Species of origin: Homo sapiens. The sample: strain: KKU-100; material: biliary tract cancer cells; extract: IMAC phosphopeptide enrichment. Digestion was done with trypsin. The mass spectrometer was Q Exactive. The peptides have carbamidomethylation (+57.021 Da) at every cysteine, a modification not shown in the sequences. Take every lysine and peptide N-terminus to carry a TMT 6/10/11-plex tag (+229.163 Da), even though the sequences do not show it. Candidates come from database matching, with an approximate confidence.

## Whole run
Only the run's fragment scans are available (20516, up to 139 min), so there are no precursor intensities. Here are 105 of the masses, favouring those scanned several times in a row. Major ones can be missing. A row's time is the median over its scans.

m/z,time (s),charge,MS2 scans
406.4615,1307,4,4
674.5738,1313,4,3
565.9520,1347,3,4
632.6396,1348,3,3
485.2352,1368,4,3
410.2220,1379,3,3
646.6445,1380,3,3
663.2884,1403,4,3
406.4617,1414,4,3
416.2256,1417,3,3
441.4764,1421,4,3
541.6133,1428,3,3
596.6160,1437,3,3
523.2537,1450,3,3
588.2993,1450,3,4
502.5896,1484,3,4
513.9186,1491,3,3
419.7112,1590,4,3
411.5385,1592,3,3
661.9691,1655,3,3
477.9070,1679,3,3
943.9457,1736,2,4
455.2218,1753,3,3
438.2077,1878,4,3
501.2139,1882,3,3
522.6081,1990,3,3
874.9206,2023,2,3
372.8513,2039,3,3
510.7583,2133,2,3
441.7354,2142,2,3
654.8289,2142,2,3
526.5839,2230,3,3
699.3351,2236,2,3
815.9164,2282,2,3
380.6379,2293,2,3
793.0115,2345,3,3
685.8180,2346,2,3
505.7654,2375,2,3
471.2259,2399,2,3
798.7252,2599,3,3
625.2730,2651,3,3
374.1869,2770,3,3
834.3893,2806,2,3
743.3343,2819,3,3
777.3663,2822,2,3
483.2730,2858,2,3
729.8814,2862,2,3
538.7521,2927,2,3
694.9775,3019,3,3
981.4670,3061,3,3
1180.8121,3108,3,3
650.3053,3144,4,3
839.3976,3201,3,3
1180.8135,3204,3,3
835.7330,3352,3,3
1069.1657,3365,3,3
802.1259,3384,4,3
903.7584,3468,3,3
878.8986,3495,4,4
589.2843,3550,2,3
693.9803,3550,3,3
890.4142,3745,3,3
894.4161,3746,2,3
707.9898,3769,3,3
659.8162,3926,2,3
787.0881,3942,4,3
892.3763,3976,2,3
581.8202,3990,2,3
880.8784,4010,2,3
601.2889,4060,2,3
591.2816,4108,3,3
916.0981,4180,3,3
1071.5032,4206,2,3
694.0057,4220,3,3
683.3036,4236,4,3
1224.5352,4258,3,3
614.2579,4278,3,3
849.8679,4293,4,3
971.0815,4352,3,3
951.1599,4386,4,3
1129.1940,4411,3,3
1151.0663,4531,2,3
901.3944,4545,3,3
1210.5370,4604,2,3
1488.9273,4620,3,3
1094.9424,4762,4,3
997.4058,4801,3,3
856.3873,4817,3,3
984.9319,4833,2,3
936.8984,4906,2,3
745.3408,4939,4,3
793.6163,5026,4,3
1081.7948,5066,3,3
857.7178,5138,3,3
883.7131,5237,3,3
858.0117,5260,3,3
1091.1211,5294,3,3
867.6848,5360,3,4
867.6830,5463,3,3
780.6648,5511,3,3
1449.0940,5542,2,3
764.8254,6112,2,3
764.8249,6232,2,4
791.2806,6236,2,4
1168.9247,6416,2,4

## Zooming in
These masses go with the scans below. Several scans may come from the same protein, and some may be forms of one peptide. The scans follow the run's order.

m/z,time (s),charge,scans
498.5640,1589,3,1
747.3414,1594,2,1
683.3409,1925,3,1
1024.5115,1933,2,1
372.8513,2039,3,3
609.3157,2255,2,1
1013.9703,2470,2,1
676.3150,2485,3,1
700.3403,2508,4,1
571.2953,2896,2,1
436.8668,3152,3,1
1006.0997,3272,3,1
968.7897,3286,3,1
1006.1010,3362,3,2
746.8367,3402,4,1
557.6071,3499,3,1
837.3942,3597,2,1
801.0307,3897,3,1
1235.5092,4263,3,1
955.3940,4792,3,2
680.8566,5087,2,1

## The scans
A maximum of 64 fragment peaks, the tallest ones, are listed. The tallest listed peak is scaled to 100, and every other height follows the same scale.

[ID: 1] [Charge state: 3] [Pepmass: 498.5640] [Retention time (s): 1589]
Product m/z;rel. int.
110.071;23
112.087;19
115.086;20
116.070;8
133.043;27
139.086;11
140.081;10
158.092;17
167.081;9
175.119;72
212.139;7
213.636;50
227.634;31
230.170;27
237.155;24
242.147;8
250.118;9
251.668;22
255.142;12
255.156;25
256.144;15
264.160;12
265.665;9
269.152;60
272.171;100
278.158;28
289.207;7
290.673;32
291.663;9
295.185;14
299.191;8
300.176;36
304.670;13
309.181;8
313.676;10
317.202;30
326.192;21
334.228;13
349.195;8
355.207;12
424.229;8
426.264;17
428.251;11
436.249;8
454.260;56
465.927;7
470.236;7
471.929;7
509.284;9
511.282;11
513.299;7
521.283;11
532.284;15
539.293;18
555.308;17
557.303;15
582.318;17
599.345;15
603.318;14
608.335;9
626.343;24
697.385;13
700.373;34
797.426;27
Interpretation: SHTAACPST[Phospho]PR
Confidence in the match: highly likely
Other possibilities: SHTAACPS[Phospho]TPR (less likely)
Positional isomers that this scan does not fully resolve.
Peak labels, assuming the first: [(110.07, "immonium H"), (112.09, "immonium R-NH3"), (133.04, "immonium C(cam)"), (158.09, "y1-NH3"), (175.12, "y1"), (227.63, "b2++"), (230.17, "tag ion"), (255.14, "y2-NH3"), (269.15, "b3-H2O++"), (272.17, "y2"), (278.16, "b3++"), (289.21, "a1"), (304.67, "b4-H2O++"), (313.68, "b4++"), (317.20, "b1"), (349.20, "b5++"), (355.21, "y3-H3PO4"), (426.26, "a2"), (436.25, "b2-H2O"), (454.26, "b2"), (539.29, "y5-H3PO4"), (555.31, "b3"), (608.34, "b4-H2O"), (626.34, "b4"), (697.39, "b5")]

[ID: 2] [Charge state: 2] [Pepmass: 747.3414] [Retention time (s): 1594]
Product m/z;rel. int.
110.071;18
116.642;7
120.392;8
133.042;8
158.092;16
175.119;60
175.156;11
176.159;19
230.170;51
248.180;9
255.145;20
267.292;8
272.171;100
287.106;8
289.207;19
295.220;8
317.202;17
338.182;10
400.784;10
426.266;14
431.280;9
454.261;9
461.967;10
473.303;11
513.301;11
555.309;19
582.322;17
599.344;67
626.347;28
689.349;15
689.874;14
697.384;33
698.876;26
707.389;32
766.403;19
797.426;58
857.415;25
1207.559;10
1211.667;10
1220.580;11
The same neutral mass as scan 1, in a different charge state and at about the same time. Shared peaks include scan 1's b1, b2, b3, b4, b5, y1 and y2.
Interpretation: SHTAACPST[Phospho]PR
Confidence in the match: more likely than not
Other possibilities: SHTAACPS[Phospho]TPR (less likely)
Positional isomers that this scan does not fully resolve.
Peak labels, assuming the first: [(110.07, "immonium H"), (133.04, "immonium C(cam)"), (158.09, "y1-NH3"), (175.12, "y1"), (230.17, "tag ion"), (255.15, "y2-NH3"), (272.17, "y2"), (289.21, "a1"), (317.20, "b1"), (426.27, "a2"), (454.26, "b2"), (555.31, "b3"), (626.35, "b4"), (697.38, "b5"), (857.42, "b6")]

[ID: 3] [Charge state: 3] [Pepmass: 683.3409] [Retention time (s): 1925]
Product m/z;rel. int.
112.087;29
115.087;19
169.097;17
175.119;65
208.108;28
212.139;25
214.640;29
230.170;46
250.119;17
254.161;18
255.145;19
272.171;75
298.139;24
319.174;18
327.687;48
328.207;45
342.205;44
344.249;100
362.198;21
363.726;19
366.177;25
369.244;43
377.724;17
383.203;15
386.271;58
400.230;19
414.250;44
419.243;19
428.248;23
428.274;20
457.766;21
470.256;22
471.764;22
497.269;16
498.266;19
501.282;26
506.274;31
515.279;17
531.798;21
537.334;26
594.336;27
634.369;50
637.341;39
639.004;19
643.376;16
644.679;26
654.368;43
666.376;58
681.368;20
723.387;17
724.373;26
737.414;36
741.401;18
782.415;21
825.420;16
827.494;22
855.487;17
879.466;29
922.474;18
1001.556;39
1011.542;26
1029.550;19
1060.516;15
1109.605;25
Interpretation: RPAEATSS[Phospho]PTSPERPR
Confidence in the match: highly likely
Other possibilities: RPAEATSSPTS[Phospho]PERPR (less likely)
Positional isomers that this scan does not fully resolve.
Peak labels, assuming the first: [(112.09, "immonium R-NH3"), (169.10, "int PA"), (175.12, "y1"), (214.64, "y3++"), (230.17, "tag ion"), (254.16, "y2-H2O"), (255.15, "y2-NH3"), (272.17, "y2"), (298.14, "int PAE"), (319.17, "y5-NH3++"), (327.69, "y5++"), (342.21, "b4++"), (362.20, "y6-H2O++"), (377.72, "b5++"), (383.20, "int PER"), (386.27, "b1"), (419.24, "b6-H2O++"), (428.25, "b6++"), (428.27, "y3"), (470.26, "y8++"), (471.76, "b7++"), (506.27, "b8-H3PO4++"), (537.33, "b3-NH3"), (637.34, "y5-NH3"), (654.37, "y5"), (666.38, "b4-NH3"), (723.39, "y6-H2O"), (724.37, "y6-NH3"), (737.41, "b5-NH3"), (741.40, "y6"), (825.42, "y7-NH3"), (827.49, "a6"), (855.49, "b6"), (922.47, "y8-NH3"), (1011.54, "b8-H3PO4")]

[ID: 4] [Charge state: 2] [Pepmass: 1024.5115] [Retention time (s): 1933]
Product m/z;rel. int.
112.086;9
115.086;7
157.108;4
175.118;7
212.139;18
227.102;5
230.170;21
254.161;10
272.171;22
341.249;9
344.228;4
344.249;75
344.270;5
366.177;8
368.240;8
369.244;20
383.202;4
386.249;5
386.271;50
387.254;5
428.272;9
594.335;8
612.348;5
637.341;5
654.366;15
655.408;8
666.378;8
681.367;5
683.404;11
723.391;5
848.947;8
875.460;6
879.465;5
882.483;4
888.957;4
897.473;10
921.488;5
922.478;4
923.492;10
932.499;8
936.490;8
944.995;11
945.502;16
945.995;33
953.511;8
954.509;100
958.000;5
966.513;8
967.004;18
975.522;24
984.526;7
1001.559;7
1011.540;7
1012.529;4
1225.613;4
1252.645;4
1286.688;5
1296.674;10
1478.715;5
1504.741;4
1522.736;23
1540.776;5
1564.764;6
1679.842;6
The same neutral mass as scan 3, at another charge and at about the same time. A modification may sit on another residue here, which would move the fragments between the two sites. The peaks in common include that scan's b1, y1, y2, y3 and y5.
Interpretation: RPAEATSSPTS[Phospho]PERPR
Confidence in the match: about even
Other possibilities: RPAEATSS[Phospho]PTSPERPR (less likely)
Positional isomers that this scan does not fully resolve.
Peak labels, assuming the first: [(112.09, "immonium R-NH3"), (157.11, "y1-H2O"), (175.12, "y1"), (230.17, "tag ion"), (254.16, "y2-H2O"), (272.17, "y2"), (383.20, "int PER"), (386.27, "b1"), (428.27, "y3"), (637.34, "y5-NH3"), (654.37, "y5"), (655.41, "a4"), (666.38, "b4-NH3"), (683.40, "b4"), (723.39, "y6-H3PO4"), (921.49, "y8-H3PO4"), (975.52, "prec-H3PO4++"), (1011.54, "b8-H2O"), (1012.53, "b8-NH3"), (1296.67, "b11-H3PO4"), (1564.76, "y15-H3PO4")]

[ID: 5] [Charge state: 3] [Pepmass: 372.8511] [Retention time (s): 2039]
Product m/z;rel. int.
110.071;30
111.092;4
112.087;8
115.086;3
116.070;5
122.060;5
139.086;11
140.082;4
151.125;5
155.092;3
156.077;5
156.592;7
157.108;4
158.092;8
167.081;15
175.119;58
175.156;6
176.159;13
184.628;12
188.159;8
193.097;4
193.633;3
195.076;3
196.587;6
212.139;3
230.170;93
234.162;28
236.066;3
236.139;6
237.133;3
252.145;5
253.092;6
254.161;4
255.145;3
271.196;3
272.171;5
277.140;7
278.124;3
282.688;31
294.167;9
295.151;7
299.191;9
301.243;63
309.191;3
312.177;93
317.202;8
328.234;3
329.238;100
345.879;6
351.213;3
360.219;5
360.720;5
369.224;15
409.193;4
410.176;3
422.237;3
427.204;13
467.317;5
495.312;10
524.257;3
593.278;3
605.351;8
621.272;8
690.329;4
Interpretation: VPS[Phospho]PDHR
Confidence in the match: almost certain
Peak labels: [(110.07, "immonium H"), (112.09, "immonium R-NH3"), (156.59, "y2++"), (157.11, "y1-H2O"), (158.09, "y1-NH3"), (175.12, "y1"), (230.17, "tag ion"), (253.09, "int DH"), (294.17, "y2-H2O"), (295.15, "y2-NH3"), (301.24, "a1"), (312.18, "y2"), (329.24, "b1"), (409.19, "y3-H2O"), (410.18, "y3-NH3"), (427.20, "y3"), (495.31, "b3-H3PO4"), (524.26, "y4"), (690.33, "y6-H3PO4")]

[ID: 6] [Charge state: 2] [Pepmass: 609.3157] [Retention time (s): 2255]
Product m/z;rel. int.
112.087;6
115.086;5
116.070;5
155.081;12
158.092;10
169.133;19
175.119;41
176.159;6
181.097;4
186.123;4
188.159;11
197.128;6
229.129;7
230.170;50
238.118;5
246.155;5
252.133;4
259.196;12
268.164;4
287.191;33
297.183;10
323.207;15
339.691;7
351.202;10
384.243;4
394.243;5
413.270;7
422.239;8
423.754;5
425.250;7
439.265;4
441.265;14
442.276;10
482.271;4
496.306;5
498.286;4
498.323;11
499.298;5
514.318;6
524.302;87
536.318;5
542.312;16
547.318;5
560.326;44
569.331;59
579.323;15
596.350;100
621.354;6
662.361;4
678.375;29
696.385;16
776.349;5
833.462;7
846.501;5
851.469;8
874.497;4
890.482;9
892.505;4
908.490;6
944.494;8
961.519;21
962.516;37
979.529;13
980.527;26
Interpretation: GPGT[Phospho]PGPVAR
Confidence in the match: almost certain
Peak labels: [(112.09, "immonium R-NH3"), (155.08, "int PG"), (158.09, "y1-NH3"), (169.13, "int PV-CO"), (175.12, "y1"), (197.13, "int PV"), (229.13, "y2-NH3"), (230.17, "tag ion"), (246.16, "y2"), (252.13, "int PGP"), (259.20, "a1"), (268.16, "int PVA"), (287.19, "b1"), (351.20, "int PGPV"), (384.24, "b2"), (413.27, "a3"), (422.24, "int PGPVA"), (425.25, "y4-NH3"), (441.27, "b3"), (442.28, "y4"), (482.27, "y5-NH3"), (499.30, "y5"), (524.30, "b4-H3PO4"), (560.33, "prec-H3PO4++"), (579.32, "y6-NH3"), (596.35, "y6"), (621.35, "b5-H3PO4"), (678.38, "b6-H3PO4"), (776.35, "b6"), (833.46, "y9-H3PO4"), (874.50, "b8-H3PO4")]

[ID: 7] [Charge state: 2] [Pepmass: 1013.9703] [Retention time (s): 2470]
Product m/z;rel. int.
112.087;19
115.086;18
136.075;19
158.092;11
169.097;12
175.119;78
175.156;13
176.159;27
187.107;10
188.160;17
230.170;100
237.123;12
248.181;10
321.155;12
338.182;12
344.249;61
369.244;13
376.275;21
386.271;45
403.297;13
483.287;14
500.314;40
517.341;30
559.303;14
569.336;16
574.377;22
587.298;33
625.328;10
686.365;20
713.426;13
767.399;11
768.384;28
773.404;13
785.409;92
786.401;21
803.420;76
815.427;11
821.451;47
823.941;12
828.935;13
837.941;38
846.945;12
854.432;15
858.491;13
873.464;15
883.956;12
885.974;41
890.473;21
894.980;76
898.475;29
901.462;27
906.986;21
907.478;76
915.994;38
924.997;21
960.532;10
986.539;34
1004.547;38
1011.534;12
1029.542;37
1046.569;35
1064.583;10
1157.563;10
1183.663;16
Interpretation: RNS[Phospho]TDS[Phospho]RPVSVTYR
Confidence in the match: about even
Other possibilities: RNST[Phospho]DS[Phospho]RPVSVTYR (less likely); RNSTDSRPVS[Phospho]VT[Phospho]YR (less likely); RNSTDS[Phospho]RPVSVT[Phospho]YR (less likely)
Positional isomers that this scan does not fully resolve.
Peak labels, assuming the first: [(112.09, "immonium R-NH3"), (136.08, "immonium Y"), (158.09, "y1-NH3"), (175.12, "y1"), (230.17, "tag ion"), (321.16, "y2-NH3"), (338.18, "y2"), (386.27, "b1"), (483.29, "b2-NH3"), (500.31, "b2"), (569.34, "b3-H3PO4"), (625.33, "y5"), (785.41, "b5-H3PO4"), (821.45, "y7"), (960.53, "y8-NH3"), (1046.57, "y9-H3PO4")]

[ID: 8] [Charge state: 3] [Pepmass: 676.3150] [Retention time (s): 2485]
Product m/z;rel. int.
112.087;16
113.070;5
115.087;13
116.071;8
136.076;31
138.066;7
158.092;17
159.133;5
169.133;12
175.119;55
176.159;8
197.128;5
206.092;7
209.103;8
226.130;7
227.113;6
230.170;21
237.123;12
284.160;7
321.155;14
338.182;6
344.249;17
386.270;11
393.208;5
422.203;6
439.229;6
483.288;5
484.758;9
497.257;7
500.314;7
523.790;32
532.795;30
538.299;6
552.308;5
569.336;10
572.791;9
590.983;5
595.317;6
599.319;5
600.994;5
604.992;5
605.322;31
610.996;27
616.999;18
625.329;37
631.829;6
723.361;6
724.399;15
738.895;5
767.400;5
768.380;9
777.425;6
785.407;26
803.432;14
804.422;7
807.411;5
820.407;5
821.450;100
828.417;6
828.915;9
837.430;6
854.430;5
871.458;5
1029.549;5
Interpretation: RNS[Phospho]TDS[Phospho]RPVSVTYR
Confidence in the match: highly likely
Other possibilities: RNST[Phospho]DS[Phospho]RPVSVTYR (less likely)
Positional isomers that this scan does not fully resolve.
Peak labels, assuming the first: [(112.09, "immonium R-NH3"), (136.08, "immonium Y"), (158.09, "y1-NH3"), (169.13, "int PV-CO"), (175.12, "y1"), (197.13, "int PV"), (230.17, "tag ion"), (284.16, "int PVS"), (321.16, "y2-NH3"), (338.18, "y2"), (386.27, "b1"), (393.21, "b5-H3PO4++"), (422.20, "y3-NH3"), (439.23, "y3"), (483.29, "b2-NH3"), (500.31, "b2"), (523.79, "y9-H3PO4++"), (538.30, "y4"), (569.34, "b3-H3PO4"), (625.33, "y5"), (631.83, "y11-H3PO4++"), (724.40, "y6"), (785.41, "b5-H3PO4"), (803.43, "y7-H2O"), (804.42, "y7-NH3"), (821.45, "y7")]

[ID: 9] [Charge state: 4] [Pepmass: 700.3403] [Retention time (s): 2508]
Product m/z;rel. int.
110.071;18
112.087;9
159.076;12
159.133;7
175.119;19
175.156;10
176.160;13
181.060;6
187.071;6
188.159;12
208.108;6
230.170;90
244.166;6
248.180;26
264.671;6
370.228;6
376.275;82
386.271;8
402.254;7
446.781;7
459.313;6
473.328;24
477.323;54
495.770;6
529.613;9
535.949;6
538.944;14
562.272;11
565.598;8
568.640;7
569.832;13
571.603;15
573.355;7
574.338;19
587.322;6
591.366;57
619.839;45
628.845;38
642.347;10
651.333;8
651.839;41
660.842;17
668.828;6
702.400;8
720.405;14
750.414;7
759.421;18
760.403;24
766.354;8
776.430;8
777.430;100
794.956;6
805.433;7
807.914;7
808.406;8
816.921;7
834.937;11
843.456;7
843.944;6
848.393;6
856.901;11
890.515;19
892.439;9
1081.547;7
Interpretation: no confident match

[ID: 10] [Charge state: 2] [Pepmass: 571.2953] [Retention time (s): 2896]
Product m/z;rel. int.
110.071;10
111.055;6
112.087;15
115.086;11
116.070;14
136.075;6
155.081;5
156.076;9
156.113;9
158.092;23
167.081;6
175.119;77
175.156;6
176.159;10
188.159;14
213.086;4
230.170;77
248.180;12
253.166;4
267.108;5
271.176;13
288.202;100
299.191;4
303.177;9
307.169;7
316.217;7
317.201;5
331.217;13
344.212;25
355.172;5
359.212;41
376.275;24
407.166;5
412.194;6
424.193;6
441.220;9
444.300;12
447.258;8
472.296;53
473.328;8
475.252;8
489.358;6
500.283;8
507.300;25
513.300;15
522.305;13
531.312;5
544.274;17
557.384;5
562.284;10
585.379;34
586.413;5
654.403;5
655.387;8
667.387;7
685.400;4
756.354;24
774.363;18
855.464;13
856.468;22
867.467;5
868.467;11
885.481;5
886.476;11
Interpretation: ELLSS[Phospho]QR
Confidence in the match: about even
Other possibilities: ELLS[Phospho]SQR (about even)
Positional isomers that this scan does not fully resolve.
Peak labels, assuming the first: [(112.09, "immonium R-NH3"), (158.09, "y1-NH3"), (175.12, "y1"), (230.17, "tag ion"), (303.18, "y2"), (331.22, "a1"), (359.21, "b1"), (444.30, "a2"), (472.30, "b2"), (522.31, "prec-H3PO4++"), (557.38, "a3"), (562.28, "prec-H2O++"), (585.38, "b3"), (654.40, "b4-H2O"), (685.40, "y6-H3PO4")]

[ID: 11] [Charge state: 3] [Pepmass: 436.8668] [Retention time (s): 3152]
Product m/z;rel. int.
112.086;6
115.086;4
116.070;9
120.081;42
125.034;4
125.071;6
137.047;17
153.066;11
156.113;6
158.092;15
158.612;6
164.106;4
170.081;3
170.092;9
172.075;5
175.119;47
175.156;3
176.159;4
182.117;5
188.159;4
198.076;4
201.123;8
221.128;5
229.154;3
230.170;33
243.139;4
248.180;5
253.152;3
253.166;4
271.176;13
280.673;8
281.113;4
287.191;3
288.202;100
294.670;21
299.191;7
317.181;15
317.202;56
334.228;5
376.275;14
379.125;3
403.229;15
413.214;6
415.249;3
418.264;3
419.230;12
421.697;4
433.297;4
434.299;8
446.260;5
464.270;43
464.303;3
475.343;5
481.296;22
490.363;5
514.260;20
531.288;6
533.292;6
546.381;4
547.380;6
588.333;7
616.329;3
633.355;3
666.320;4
Interpretation: SFS[Phospho]M[Oxidation]QDLR
Confidence in the match: almost certain
Peak labels: [(112.09, "immonium R-NH3"), (120.08, "immonium F"), (158.09, "y1-NH3"), (175.12, "y1"), (230.17, "tag ion"), (271.18, "y2-NH3"), (288.20, "y2"), (317.20, "b1"), (403.23, "y3"), (446.26, "b2-H2O"), (464.27, "b2"), (514.26, "y4-NH3"), (531.29, "y4"), (533.29, "b3-H3PO4")]

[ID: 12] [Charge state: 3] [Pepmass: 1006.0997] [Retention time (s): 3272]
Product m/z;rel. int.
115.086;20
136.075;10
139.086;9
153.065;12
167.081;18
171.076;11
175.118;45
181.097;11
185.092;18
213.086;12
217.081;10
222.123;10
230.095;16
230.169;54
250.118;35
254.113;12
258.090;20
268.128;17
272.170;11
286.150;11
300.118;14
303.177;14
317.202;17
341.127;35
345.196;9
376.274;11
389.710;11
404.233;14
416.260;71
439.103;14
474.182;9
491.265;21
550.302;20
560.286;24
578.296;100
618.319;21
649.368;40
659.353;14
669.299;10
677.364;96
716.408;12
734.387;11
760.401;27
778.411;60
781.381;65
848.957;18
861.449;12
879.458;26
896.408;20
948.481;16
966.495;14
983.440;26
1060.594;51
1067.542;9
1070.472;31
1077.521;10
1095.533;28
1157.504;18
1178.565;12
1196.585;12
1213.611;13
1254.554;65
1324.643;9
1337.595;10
Interpretation: SSSSVTTSETQPCT[Phospho]PSSSDYSDLQR
Confidence in the match: almost certain
Peak labels: [(136.08, "immonium Y"), (167.08, "int PS-H2O"), (175.12, "y1"), (185.09, "int PS"), (217.08, "int SE"), (230.10, "int PC-CO"), (230.17, "tag ion"), (258.09, "int PC"), (286.15, "y2-NH3"), (303.18, "y2"), (317.20, "b1"), (404.23, "b2"), (416.26, "y3"), (439.10, "int PCT[Phospho]"), (474.18, "int PSSSD"), (491.27, "b3"), (550.30, "a4"), (560.29, "b4-H2O"), (578.30, "b4"), (618.32, "y5"), (649.37, "a5"), (659.35, "b5-H2O"), (669.30, "y12-H3PO4++"), (677.36, "b5"), (760.40, "b6-H2O"), (778.41, "b6"), (781.38, "y6"), (861.45, "b7-H2O"), (879.46, "b7"), (896.41, "y7"), (948.48, "b8-H2O"), (966.50, "b8"), (983.44, "y8"), (1067.54, "a9"), (1070.47, "y9"), (1077.52, "b9-H2O"), (1095.53, "b9"), (1157.50, "y10"), (1178.57, "b10-H2O"), (1196.59, "b10"), (1254.55, "y11"), (1324.64, "b11"), (1337.60, "y12-H3PO4")]

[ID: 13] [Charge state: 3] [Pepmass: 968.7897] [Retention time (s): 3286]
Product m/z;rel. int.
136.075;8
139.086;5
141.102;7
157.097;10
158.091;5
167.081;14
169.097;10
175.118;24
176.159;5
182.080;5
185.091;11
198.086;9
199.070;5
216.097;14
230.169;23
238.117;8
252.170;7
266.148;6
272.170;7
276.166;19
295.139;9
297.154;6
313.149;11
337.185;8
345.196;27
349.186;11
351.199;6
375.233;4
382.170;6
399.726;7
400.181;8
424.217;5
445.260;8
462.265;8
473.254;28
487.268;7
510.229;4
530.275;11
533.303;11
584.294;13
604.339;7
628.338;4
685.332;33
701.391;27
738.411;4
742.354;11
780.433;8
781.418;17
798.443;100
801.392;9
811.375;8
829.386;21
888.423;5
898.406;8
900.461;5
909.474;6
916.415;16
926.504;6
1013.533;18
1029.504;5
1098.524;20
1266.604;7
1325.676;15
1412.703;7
Interpretation: DQPDGSSLS[Phospho]PAQSPSQSQPPAASSLR
Confidence in the match: highly likely
Other possibilities: DQPDGSSLSPAQS[Phospho]PSQSQPPAASSLR (less likely)
Positional isomers that this scan does not fully resolve.
Peak labels, assuming the first: [(141.10, "int PA-CO"), (157.10, "int SP-CO"), (158.09, "y1-NH3"), (167.08, "int SP-H2O"), (169.10, "int PA"), (175.12, "y1"), (185.09, "int SP"), (198.09, "int QS-H2O"), (216.10, "int QS"), (230.17, "tag ion"), (266.15, "int PPA"), (295.14, "int QSP-H2O"), (297.15, "int PAQ"), (313.15, "int QSP"), (337.19, "int PPAA"), (345.20, "b1"), (351.20, "y7++"), (375.23, "y3"), (399.73, "y8++"), (400.18, "int QSPS"), (424.22, "int PPAAS"), (445.26, "a2"), (462.27, "y4"), (473.25, "b2"), (533.30, "y5"), (604.34, "y6"), (685.33, "b4"), (701.39, "y7"), (742.35, "b5"), (780.43, "y8-H2O"), (781.42, "y8-NH3"), (798.44, "y8"), (801.39, "a6"), (811.38, "b6-H2O"), (829.39, "b6"), (888.42, "a7"), (898.41, "b7-H2O"), (909.47, "y9-NH3"), (916.42, "b7"), (926.50, "y9"), (1013.53, "y10"), (1029.50, "b8"), (1098.52, "b9-H3PO4"), (1266.60, "b11-H3PO4"), (1325.68, "y13"), (1412.70, "y14")]

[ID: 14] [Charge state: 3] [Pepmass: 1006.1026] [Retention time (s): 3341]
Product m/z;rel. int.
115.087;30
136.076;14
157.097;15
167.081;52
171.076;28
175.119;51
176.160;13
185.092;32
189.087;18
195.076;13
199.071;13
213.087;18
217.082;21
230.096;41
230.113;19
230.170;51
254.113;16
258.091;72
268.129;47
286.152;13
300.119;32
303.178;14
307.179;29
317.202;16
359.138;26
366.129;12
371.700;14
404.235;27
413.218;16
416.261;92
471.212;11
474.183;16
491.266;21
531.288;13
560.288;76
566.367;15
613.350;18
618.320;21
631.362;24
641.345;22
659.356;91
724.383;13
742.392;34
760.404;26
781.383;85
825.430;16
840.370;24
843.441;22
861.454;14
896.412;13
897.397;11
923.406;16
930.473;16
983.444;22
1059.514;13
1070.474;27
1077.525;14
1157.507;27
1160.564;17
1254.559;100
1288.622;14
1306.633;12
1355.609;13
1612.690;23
The same precursor as scan 12. A modification may sit on another residue here, which would move the fragments between the two sites. Recurring here: scan 12's y3, y5, y6, y7, y8, y9, y10 and y11.
Interpretation: SSSS[Phospho]VTTSETQPCTPSSSDYSDLQR
Confidence in the match: highly likely
Peak labels: [(136.08, "immonium Y"), (157.10, "int PS-CO"), (167.08, "int PS-H2O"), (171.08, "int TS-H2O"), (175.12, "y1"), (185.09, "int PS"), (189.09, "int TS"), (199.07, "int SE-H2O"), (217.08, "int SE"), (230.10, "int PC-CO"), (230.11, "int TQ"), (230.17, "tag ion"), (258.09, "int PC"), (286.15, "y2-NH3"), (303.18, "y2"), (317.20, "b1"), (359.14, "int PCT"), (366.13, "int SDY"), (404.24, "b2"), (416.26, "y3"), (474.18, "int PSSSD"), (491.27, "b3"), (531.29, "y4"), (560.29, "b4-H3PO4"), (618.32, "y5"), (659.36, "b5-H3PO4"), (760.40, "b6-H3PO4"), (781.38, "y6"), (840.37, "b6-H2O"), (861.45, "b7-H3PO4"), (896.41, "y7"), (983.44, "y8"), (1070.47, "y9"), (1077.53, "b9-H3PO4"), (1157.51, "y10"), (1254.56, "y11"), (1306.63, "b11-H3PO4"), (1355.61, "y12"), (1612.69, "y14")]

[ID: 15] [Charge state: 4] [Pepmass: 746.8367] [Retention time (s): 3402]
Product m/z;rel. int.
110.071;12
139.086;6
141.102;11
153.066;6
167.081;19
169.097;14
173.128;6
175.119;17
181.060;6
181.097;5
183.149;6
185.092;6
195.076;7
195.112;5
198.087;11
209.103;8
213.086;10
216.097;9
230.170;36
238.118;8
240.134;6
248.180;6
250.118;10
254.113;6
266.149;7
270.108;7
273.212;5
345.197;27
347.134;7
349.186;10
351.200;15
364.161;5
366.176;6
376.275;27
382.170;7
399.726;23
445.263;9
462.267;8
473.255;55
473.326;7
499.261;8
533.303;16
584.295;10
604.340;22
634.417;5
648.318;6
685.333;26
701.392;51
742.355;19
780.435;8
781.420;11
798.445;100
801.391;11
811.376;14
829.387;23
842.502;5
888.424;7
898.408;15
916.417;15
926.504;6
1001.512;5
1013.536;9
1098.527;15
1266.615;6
Relative to scan 13, the neutral mass is about 79.97 Da heavier. Shared peaks include scan 13's y5, y6, y7, y7++, y8, y8++, y9 and y10.
Interpretation: DQPDGSSLS[Phospho]PAQS[Phospho]PSQSQPPAASSLR
Confidence in the match: more likely than not
Other possibilities: DQPDGSSLS[Phospho]PAQSPS[Phospho]QSQPPAASSLR (less likely)
Positional isomers that this scan does not fully resolve.
Peak labels, assuming the first: [(141.10, "int PA-CO"), (167.08, "int PS-H2O"), (169.10, "int PA"), (175.12, "y1"), (185.09, "int PS"), (195.11, "int PP"), (198.09, "int SQ-H2O"), (213.09, "int PD"), (216.10, "int SQ"), (230.17, "tag ion"), (240.13, "int PAA"), (266.15, "int PPA"), (270.11, "int PDG"), (345.20, "b1"), (351.20, "y7++"), (399.73, "y8++"), (445.26, "a2"), (462.27, "y4"), (473.26, "b2"), (533.30, "y5"), (604.34, "y6"), (685.33, "b4"), (701.39, "y7"), (742.36, "b5"), (780.44, "y8-H2O"), (781.42, "y8-NH3"), (798.45, "y8"), (801.39, "a6"), (811.38, "b6-H2O"), (829.39, "b6"), (888.42, "a7"), (898.41, "b7-H2O"), (916.42, "b7"), (926.50, "y9"), (1013.54, "y10"), (1098.53, "b9-H3PO4"), (1266.62, "b11-H3PO4")]

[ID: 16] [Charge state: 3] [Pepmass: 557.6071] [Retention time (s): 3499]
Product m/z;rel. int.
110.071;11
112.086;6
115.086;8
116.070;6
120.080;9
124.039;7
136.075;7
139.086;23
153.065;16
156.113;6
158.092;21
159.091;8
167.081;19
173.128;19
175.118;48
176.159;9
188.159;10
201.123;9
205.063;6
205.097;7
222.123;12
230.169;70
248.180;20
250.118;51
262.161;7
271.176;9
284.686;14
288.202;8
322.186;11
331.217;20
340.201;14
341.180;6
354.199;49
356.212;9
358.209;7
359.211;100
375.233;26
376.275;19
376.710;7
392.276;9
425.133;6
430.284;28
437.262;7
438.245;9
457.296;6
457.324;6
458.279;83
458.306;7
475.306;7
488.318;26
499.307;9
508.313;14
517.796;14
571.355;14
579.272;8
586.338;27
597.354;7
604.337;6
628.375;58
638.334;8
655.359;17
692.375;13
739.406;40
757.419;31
Interpretation: EVQS[Phospho]PEGM[Oxidation]ISLR
Confidence in the match: almost certain
Peak labels: [(112.09, "immonium R-NH3"), (158.09, "y1-NH3"), (175.12, "y1"), (230.17, "tag ion"), (271.18, "y2-NH3"), (288.20, "y2"), (331.22, "a1"), (358.21, "y3-NH3"), (359.21, "b1"), (375.23, "y3"), (430.28, "a2"), (458.28, "b2"), (488.32, "y4"), (571.36, "y5-CH4SO"), (586.34, "b3"), (628.38, "y6-CH4SO"), (655.36, "b4-H3PO4"), (692.38, "y6"), (757.42, "y7-CH4SO")]

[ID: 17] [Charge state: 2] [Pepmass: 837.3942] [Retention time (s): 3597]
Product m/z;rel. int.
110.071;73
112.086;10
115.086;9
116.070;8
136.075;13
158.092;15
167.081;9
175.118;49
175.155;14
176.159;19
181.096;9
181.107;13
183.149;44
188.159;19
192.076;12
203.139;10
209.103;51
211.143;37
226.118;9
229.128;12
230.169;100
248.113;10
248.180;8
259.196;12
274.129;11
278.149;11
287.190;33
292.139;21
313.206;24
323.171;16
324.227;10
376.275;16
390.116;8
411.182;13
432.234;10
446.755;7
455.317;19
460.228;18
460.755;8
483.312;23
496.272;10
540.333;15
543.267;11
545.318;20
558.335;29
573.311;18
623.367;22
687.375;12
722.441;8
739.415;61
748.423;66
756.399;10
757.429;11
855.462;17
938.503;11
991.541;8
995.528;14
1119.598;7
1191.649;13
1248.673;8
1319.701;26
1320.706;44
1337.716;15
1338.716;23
Interpretation: GPVGT[Phospho]VS[Phospho]EAQLAR
Confidence in the match: almost certain
Peak labels: [(112.09, "immonium R-NH3"), (158.09, "y1-NH3"), (175.12, "y1"), (229.13, "y2-NH3"), (230.17, "tag ion"), (259.20, "a1"), (287.19, "b1"), (455.32, "a3"), (483.31, "b3"), (540.33, "b4"), (558.34, "y5"), (623.37, "b5-H3PO4"), (687.38, "y6"), (722.44, "b6-H3PO4"), (756.40, "y7-H3PO4"), (855.46, "y8-H3PO4")]

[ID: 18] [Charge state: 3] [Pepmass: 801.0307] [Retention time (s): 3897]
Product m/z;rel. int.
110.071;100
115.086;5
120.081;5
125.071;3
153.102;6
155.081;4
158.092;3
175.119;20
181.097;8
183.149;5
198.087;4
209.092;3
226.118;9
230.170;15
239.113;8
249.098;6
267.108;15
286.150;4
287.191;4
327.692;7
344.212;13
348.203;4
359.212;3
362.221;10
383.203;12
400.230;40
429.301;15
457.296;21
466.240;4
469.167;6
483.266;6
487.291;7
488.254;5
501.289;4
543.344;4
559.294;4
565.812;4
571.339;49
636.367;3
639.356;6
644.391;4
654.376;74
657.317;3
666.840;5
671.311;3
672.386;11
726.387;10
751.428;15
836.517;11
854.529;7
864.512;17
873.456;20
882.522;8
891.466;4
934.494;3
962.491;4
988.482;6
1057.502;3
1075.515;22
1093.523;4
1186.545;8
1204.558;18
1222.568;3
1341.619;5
Interpretation: GGLNT[Phospho]PLHESDFSGVT[Phospho]PQR
Confidence in the match: almost certain
Peak labels: [(110.07, "immonium H"), (120.08, "immonium F"), (158.09, "y1-NH3"), (175.12, "y1"), (226.12, "int PQ"), (230.17, "tag ion"), (239.11, "int HE-CO"), (249.10, "int HE-H2O"), (267.11, "int HE"), (286.15, "y2-NH3"), (287.19, "b1"), (344.21, "b2"), (348.20, "int PLH"), (383.20, "y3-NH3"), (400.23, "y3"), (429.30, "a3"), (457.30, "b3"), (469.17, "int HESD"), (483.27, "y4-H3PO4"), (501.29, "b8-H3PO4++"), (543.34, "a4"), (565.81, "b9-H3PO4++"), (571.34, "b4"), (639.36, "y6-H3PO4"), (654.38, "b5-H3PO4"), (666.84, "b11-H3PO4++"), (671.31, "y12-H3PO4++"), (726.39, "y7-H3PO4"), (751.43, "b6-H3PO4"), (864.51, "b7-H3PO4"), (873.46, "y8-H3PO4"), (934.49, "a7"), (962.49, "b7"), (988.48, "y9-H3PO4"), (1075.52, "y10-H3PO4"), (1204.56, "y11-H3PO4"), (1341.62, "y12-H3PO4")]

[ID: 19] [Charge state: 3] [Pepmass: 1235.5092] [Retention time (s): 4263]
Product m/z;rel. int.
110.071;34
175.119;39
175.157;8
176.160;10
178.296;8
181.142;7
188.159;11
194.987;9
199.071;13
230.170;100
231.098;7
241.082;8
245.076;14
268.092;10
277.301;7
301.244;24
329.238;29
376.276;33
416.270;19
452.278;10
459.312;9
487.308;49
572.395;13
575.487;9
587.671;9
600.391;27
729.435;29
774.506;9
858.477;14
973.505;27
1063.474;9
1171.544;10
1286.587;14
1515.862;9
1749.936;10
Interpretation: VSALEEDM[Oxidation]DDVES[Phospho]S[Phospho]EEEEEEDEKLER
Confidence in the match: highly likely
Peak labels: [(175.12, "y1"), (230.17, "tag ion"), (245.08, "int ED"), (301.24, "a1"), (329.24, "b1"), (416.27, "b2"), (452.28, "y5++"), (459.31, "a3"), (487.31, "b3"), (572.40, "a4"), (600.39, "b4"), (729.44, "b5"), (774.51, "y4"), (858.48, "b6"), (973.51, "b7"), (1286.59, "b10-CH4SO")]

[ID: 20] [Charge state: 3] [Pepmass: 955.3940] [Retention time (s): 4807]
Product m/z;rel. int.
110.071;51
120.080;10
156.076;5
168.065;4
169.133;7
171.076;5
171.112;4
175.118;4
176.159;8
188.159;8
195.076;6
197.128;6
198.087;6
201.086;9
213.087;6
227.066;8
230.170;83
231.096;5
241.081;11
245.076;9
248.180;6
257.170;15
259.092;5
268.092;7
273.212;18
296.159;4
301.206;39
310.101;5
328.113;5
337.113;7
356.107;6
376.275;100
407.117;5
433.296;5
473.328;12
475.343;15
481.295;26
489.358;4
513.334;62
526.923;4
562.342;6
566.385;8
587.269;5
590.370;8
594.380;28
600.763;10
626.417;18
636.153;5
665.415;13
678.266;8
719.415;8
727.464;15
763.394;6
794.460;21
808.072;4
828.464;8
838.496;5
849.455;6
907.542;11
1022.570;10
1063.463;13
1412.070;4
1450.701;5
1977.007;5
Interpretation: APT[Phospho]LAELDS[Phospho]S[Phospho]ES[Phospho]EEETLHK
Confidence in the match: highly likely
Peak labels: [(110.07, "immonium H"), (201.09, "int AE"), (213.09, "int ET-H2O"), (230.17, "tag ion"), (231.10, "int ET"), (241.08, "int EE-H2O"), (257.17, "y2++"), (259.09, "int EE"), (273.21, "a1"), (301.21, "b1"), (376.28, "y1"), (481.30, "b3-H3PO4"), (513.33, "y2"), (594.38, "b4-H3PO4"), (626.42, "y3"), (665.42, "b5-H3PO4"), (727.46, "y4"), (763.39, "b5"), (794.46, "b6-H3PO4"), (838.50, "y5-H2O"), (907.54, "b7-H3PO4"), (1022.57, "b8-H3PO4")]

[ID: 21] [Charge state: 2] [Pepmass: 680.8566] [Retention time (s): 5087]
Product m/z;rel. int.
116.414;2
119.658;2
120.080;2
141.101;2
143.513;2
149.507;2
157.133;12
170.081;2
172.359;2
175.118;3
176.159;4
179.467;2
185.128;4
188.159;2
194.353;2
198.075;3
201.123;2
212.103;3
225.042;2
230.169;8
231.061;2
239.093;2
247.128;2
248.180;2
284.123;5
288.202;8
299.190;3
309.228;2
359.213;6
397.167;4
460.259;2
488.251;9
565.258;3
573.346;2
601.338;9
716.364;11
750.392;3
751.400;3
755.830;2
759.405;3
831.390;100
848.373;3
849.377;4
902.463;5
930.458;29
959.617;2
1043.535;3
Interpretation: EELDDVIALD
Confidence in the match: almost certain
Peak labels: [(157.13, "int IA-CO"), (185.13, "int IA"), (230.17, "tag ion"), (231.06, "int DD"), (247.13, "y2"), (359.21, "b1"), (460.26, "a2"), (488.25, "b2"), (573.35, "a3"), (601.34, "b3"), (716.36, "b4"), (831.39, "b5"), (902.46, "a6"), (930.46, "b6"), (1043.54, "b7")]

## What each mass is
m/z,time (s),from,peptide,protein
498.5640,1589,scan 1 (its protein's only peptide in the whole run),SHTAACPST[Phospho]PR (site uncertain),RNF19B (rests on one peptide)
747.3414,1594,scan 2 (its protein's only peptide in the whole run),SHTAACPST[Phospho]PR (site uncertain),RNF19B (rests on one peptide)
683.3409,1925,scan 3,RPAEATSS[Phospho]PTSPERPR (site uncertain),MMTAG2
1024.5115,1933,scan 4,RPAEATSSPTS[Phospho]PERPR (site uncertain),MMTAG2
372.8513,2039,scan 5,VPS[Phospho]PDHR,PRPF38A
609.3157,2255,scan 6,GPGT[Phospho]PGPVAR,ARL6IP6
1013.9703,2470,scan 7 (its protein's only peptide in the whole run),RNS[Phospho]TDS[Phospho]RPVSVTYR (site uncertain),WDR20 (rests on one peptide)
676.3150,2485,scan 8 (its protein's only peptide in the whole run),RNS[Phospho]TDS[Phospho]RPVSVTYR (site uncertain),WDR20 (rests on one peptide)
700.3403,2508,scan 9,unlabelled,-
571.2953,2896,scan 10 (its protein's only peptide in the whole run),ELLSS[Phospho]QR (site uncertain),SH3PXD2B (rests on one peptide)
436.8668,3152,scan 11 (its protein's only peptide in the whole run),SFS[Phospho]M[Oxidation]QDLR,REEP4 (rests on one peptide)
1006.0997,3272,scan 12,SSSSVTTSETQPCT[Phospho]PSSSDYSDLQR,VASP
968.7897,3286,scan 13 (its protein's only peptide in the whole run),DQPDGSSLS[Phospho]PAQSPSQSQPPAASSLR (site uncertain),MPRIP (rests on one peptide)
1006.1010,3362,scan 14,SSSS[Phospho]VTTSETQPCTPSSSDYSDLQR,VASP
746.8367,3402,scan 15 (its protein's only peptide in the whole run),DQPDGSSLS[Phospho]PAQS[Phospho]PSQSQPPAASSLR (site uncertain),MPRIP (rests on one peptide)
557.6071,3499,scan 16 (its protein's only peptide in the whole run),EVQS[Phospho]PEGM[Oxidation]ISLR,NOL6 (rests on one peptide)
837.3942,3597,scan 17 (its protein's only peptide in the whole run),GPVGT[Phospho]VS[Phospho]EAQLAR,MYOF (rests on one peptide)
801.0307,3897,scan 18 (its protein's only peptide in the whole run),GGLNT[Phospho]PLHESDFSGVT[Phospho]PQR,CDC5L (rests on one peptide)
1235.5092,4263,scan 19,VSALEEDM[Oxidation]DDVES[Phospho]S[Phospho]EEEEEEDEKLER,PRPF38A
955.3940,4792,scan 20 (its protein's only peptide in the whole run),APT[Phospho]LAELDS[Phospho]S[Phospho]ES[Phospho]EEETLHK,SPIRE1 (rests on one peptide)
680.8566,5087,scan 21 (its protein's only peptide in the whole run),EELDDVIALD,UBA2 (rests on one peptide)

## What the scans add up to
- Scans 5 and 19: 2 peptides of Pre-mRNA-splicing factor 38A (PRPF38A, Q8NAV1). These scans cover residues 181-213 of its 312 residues.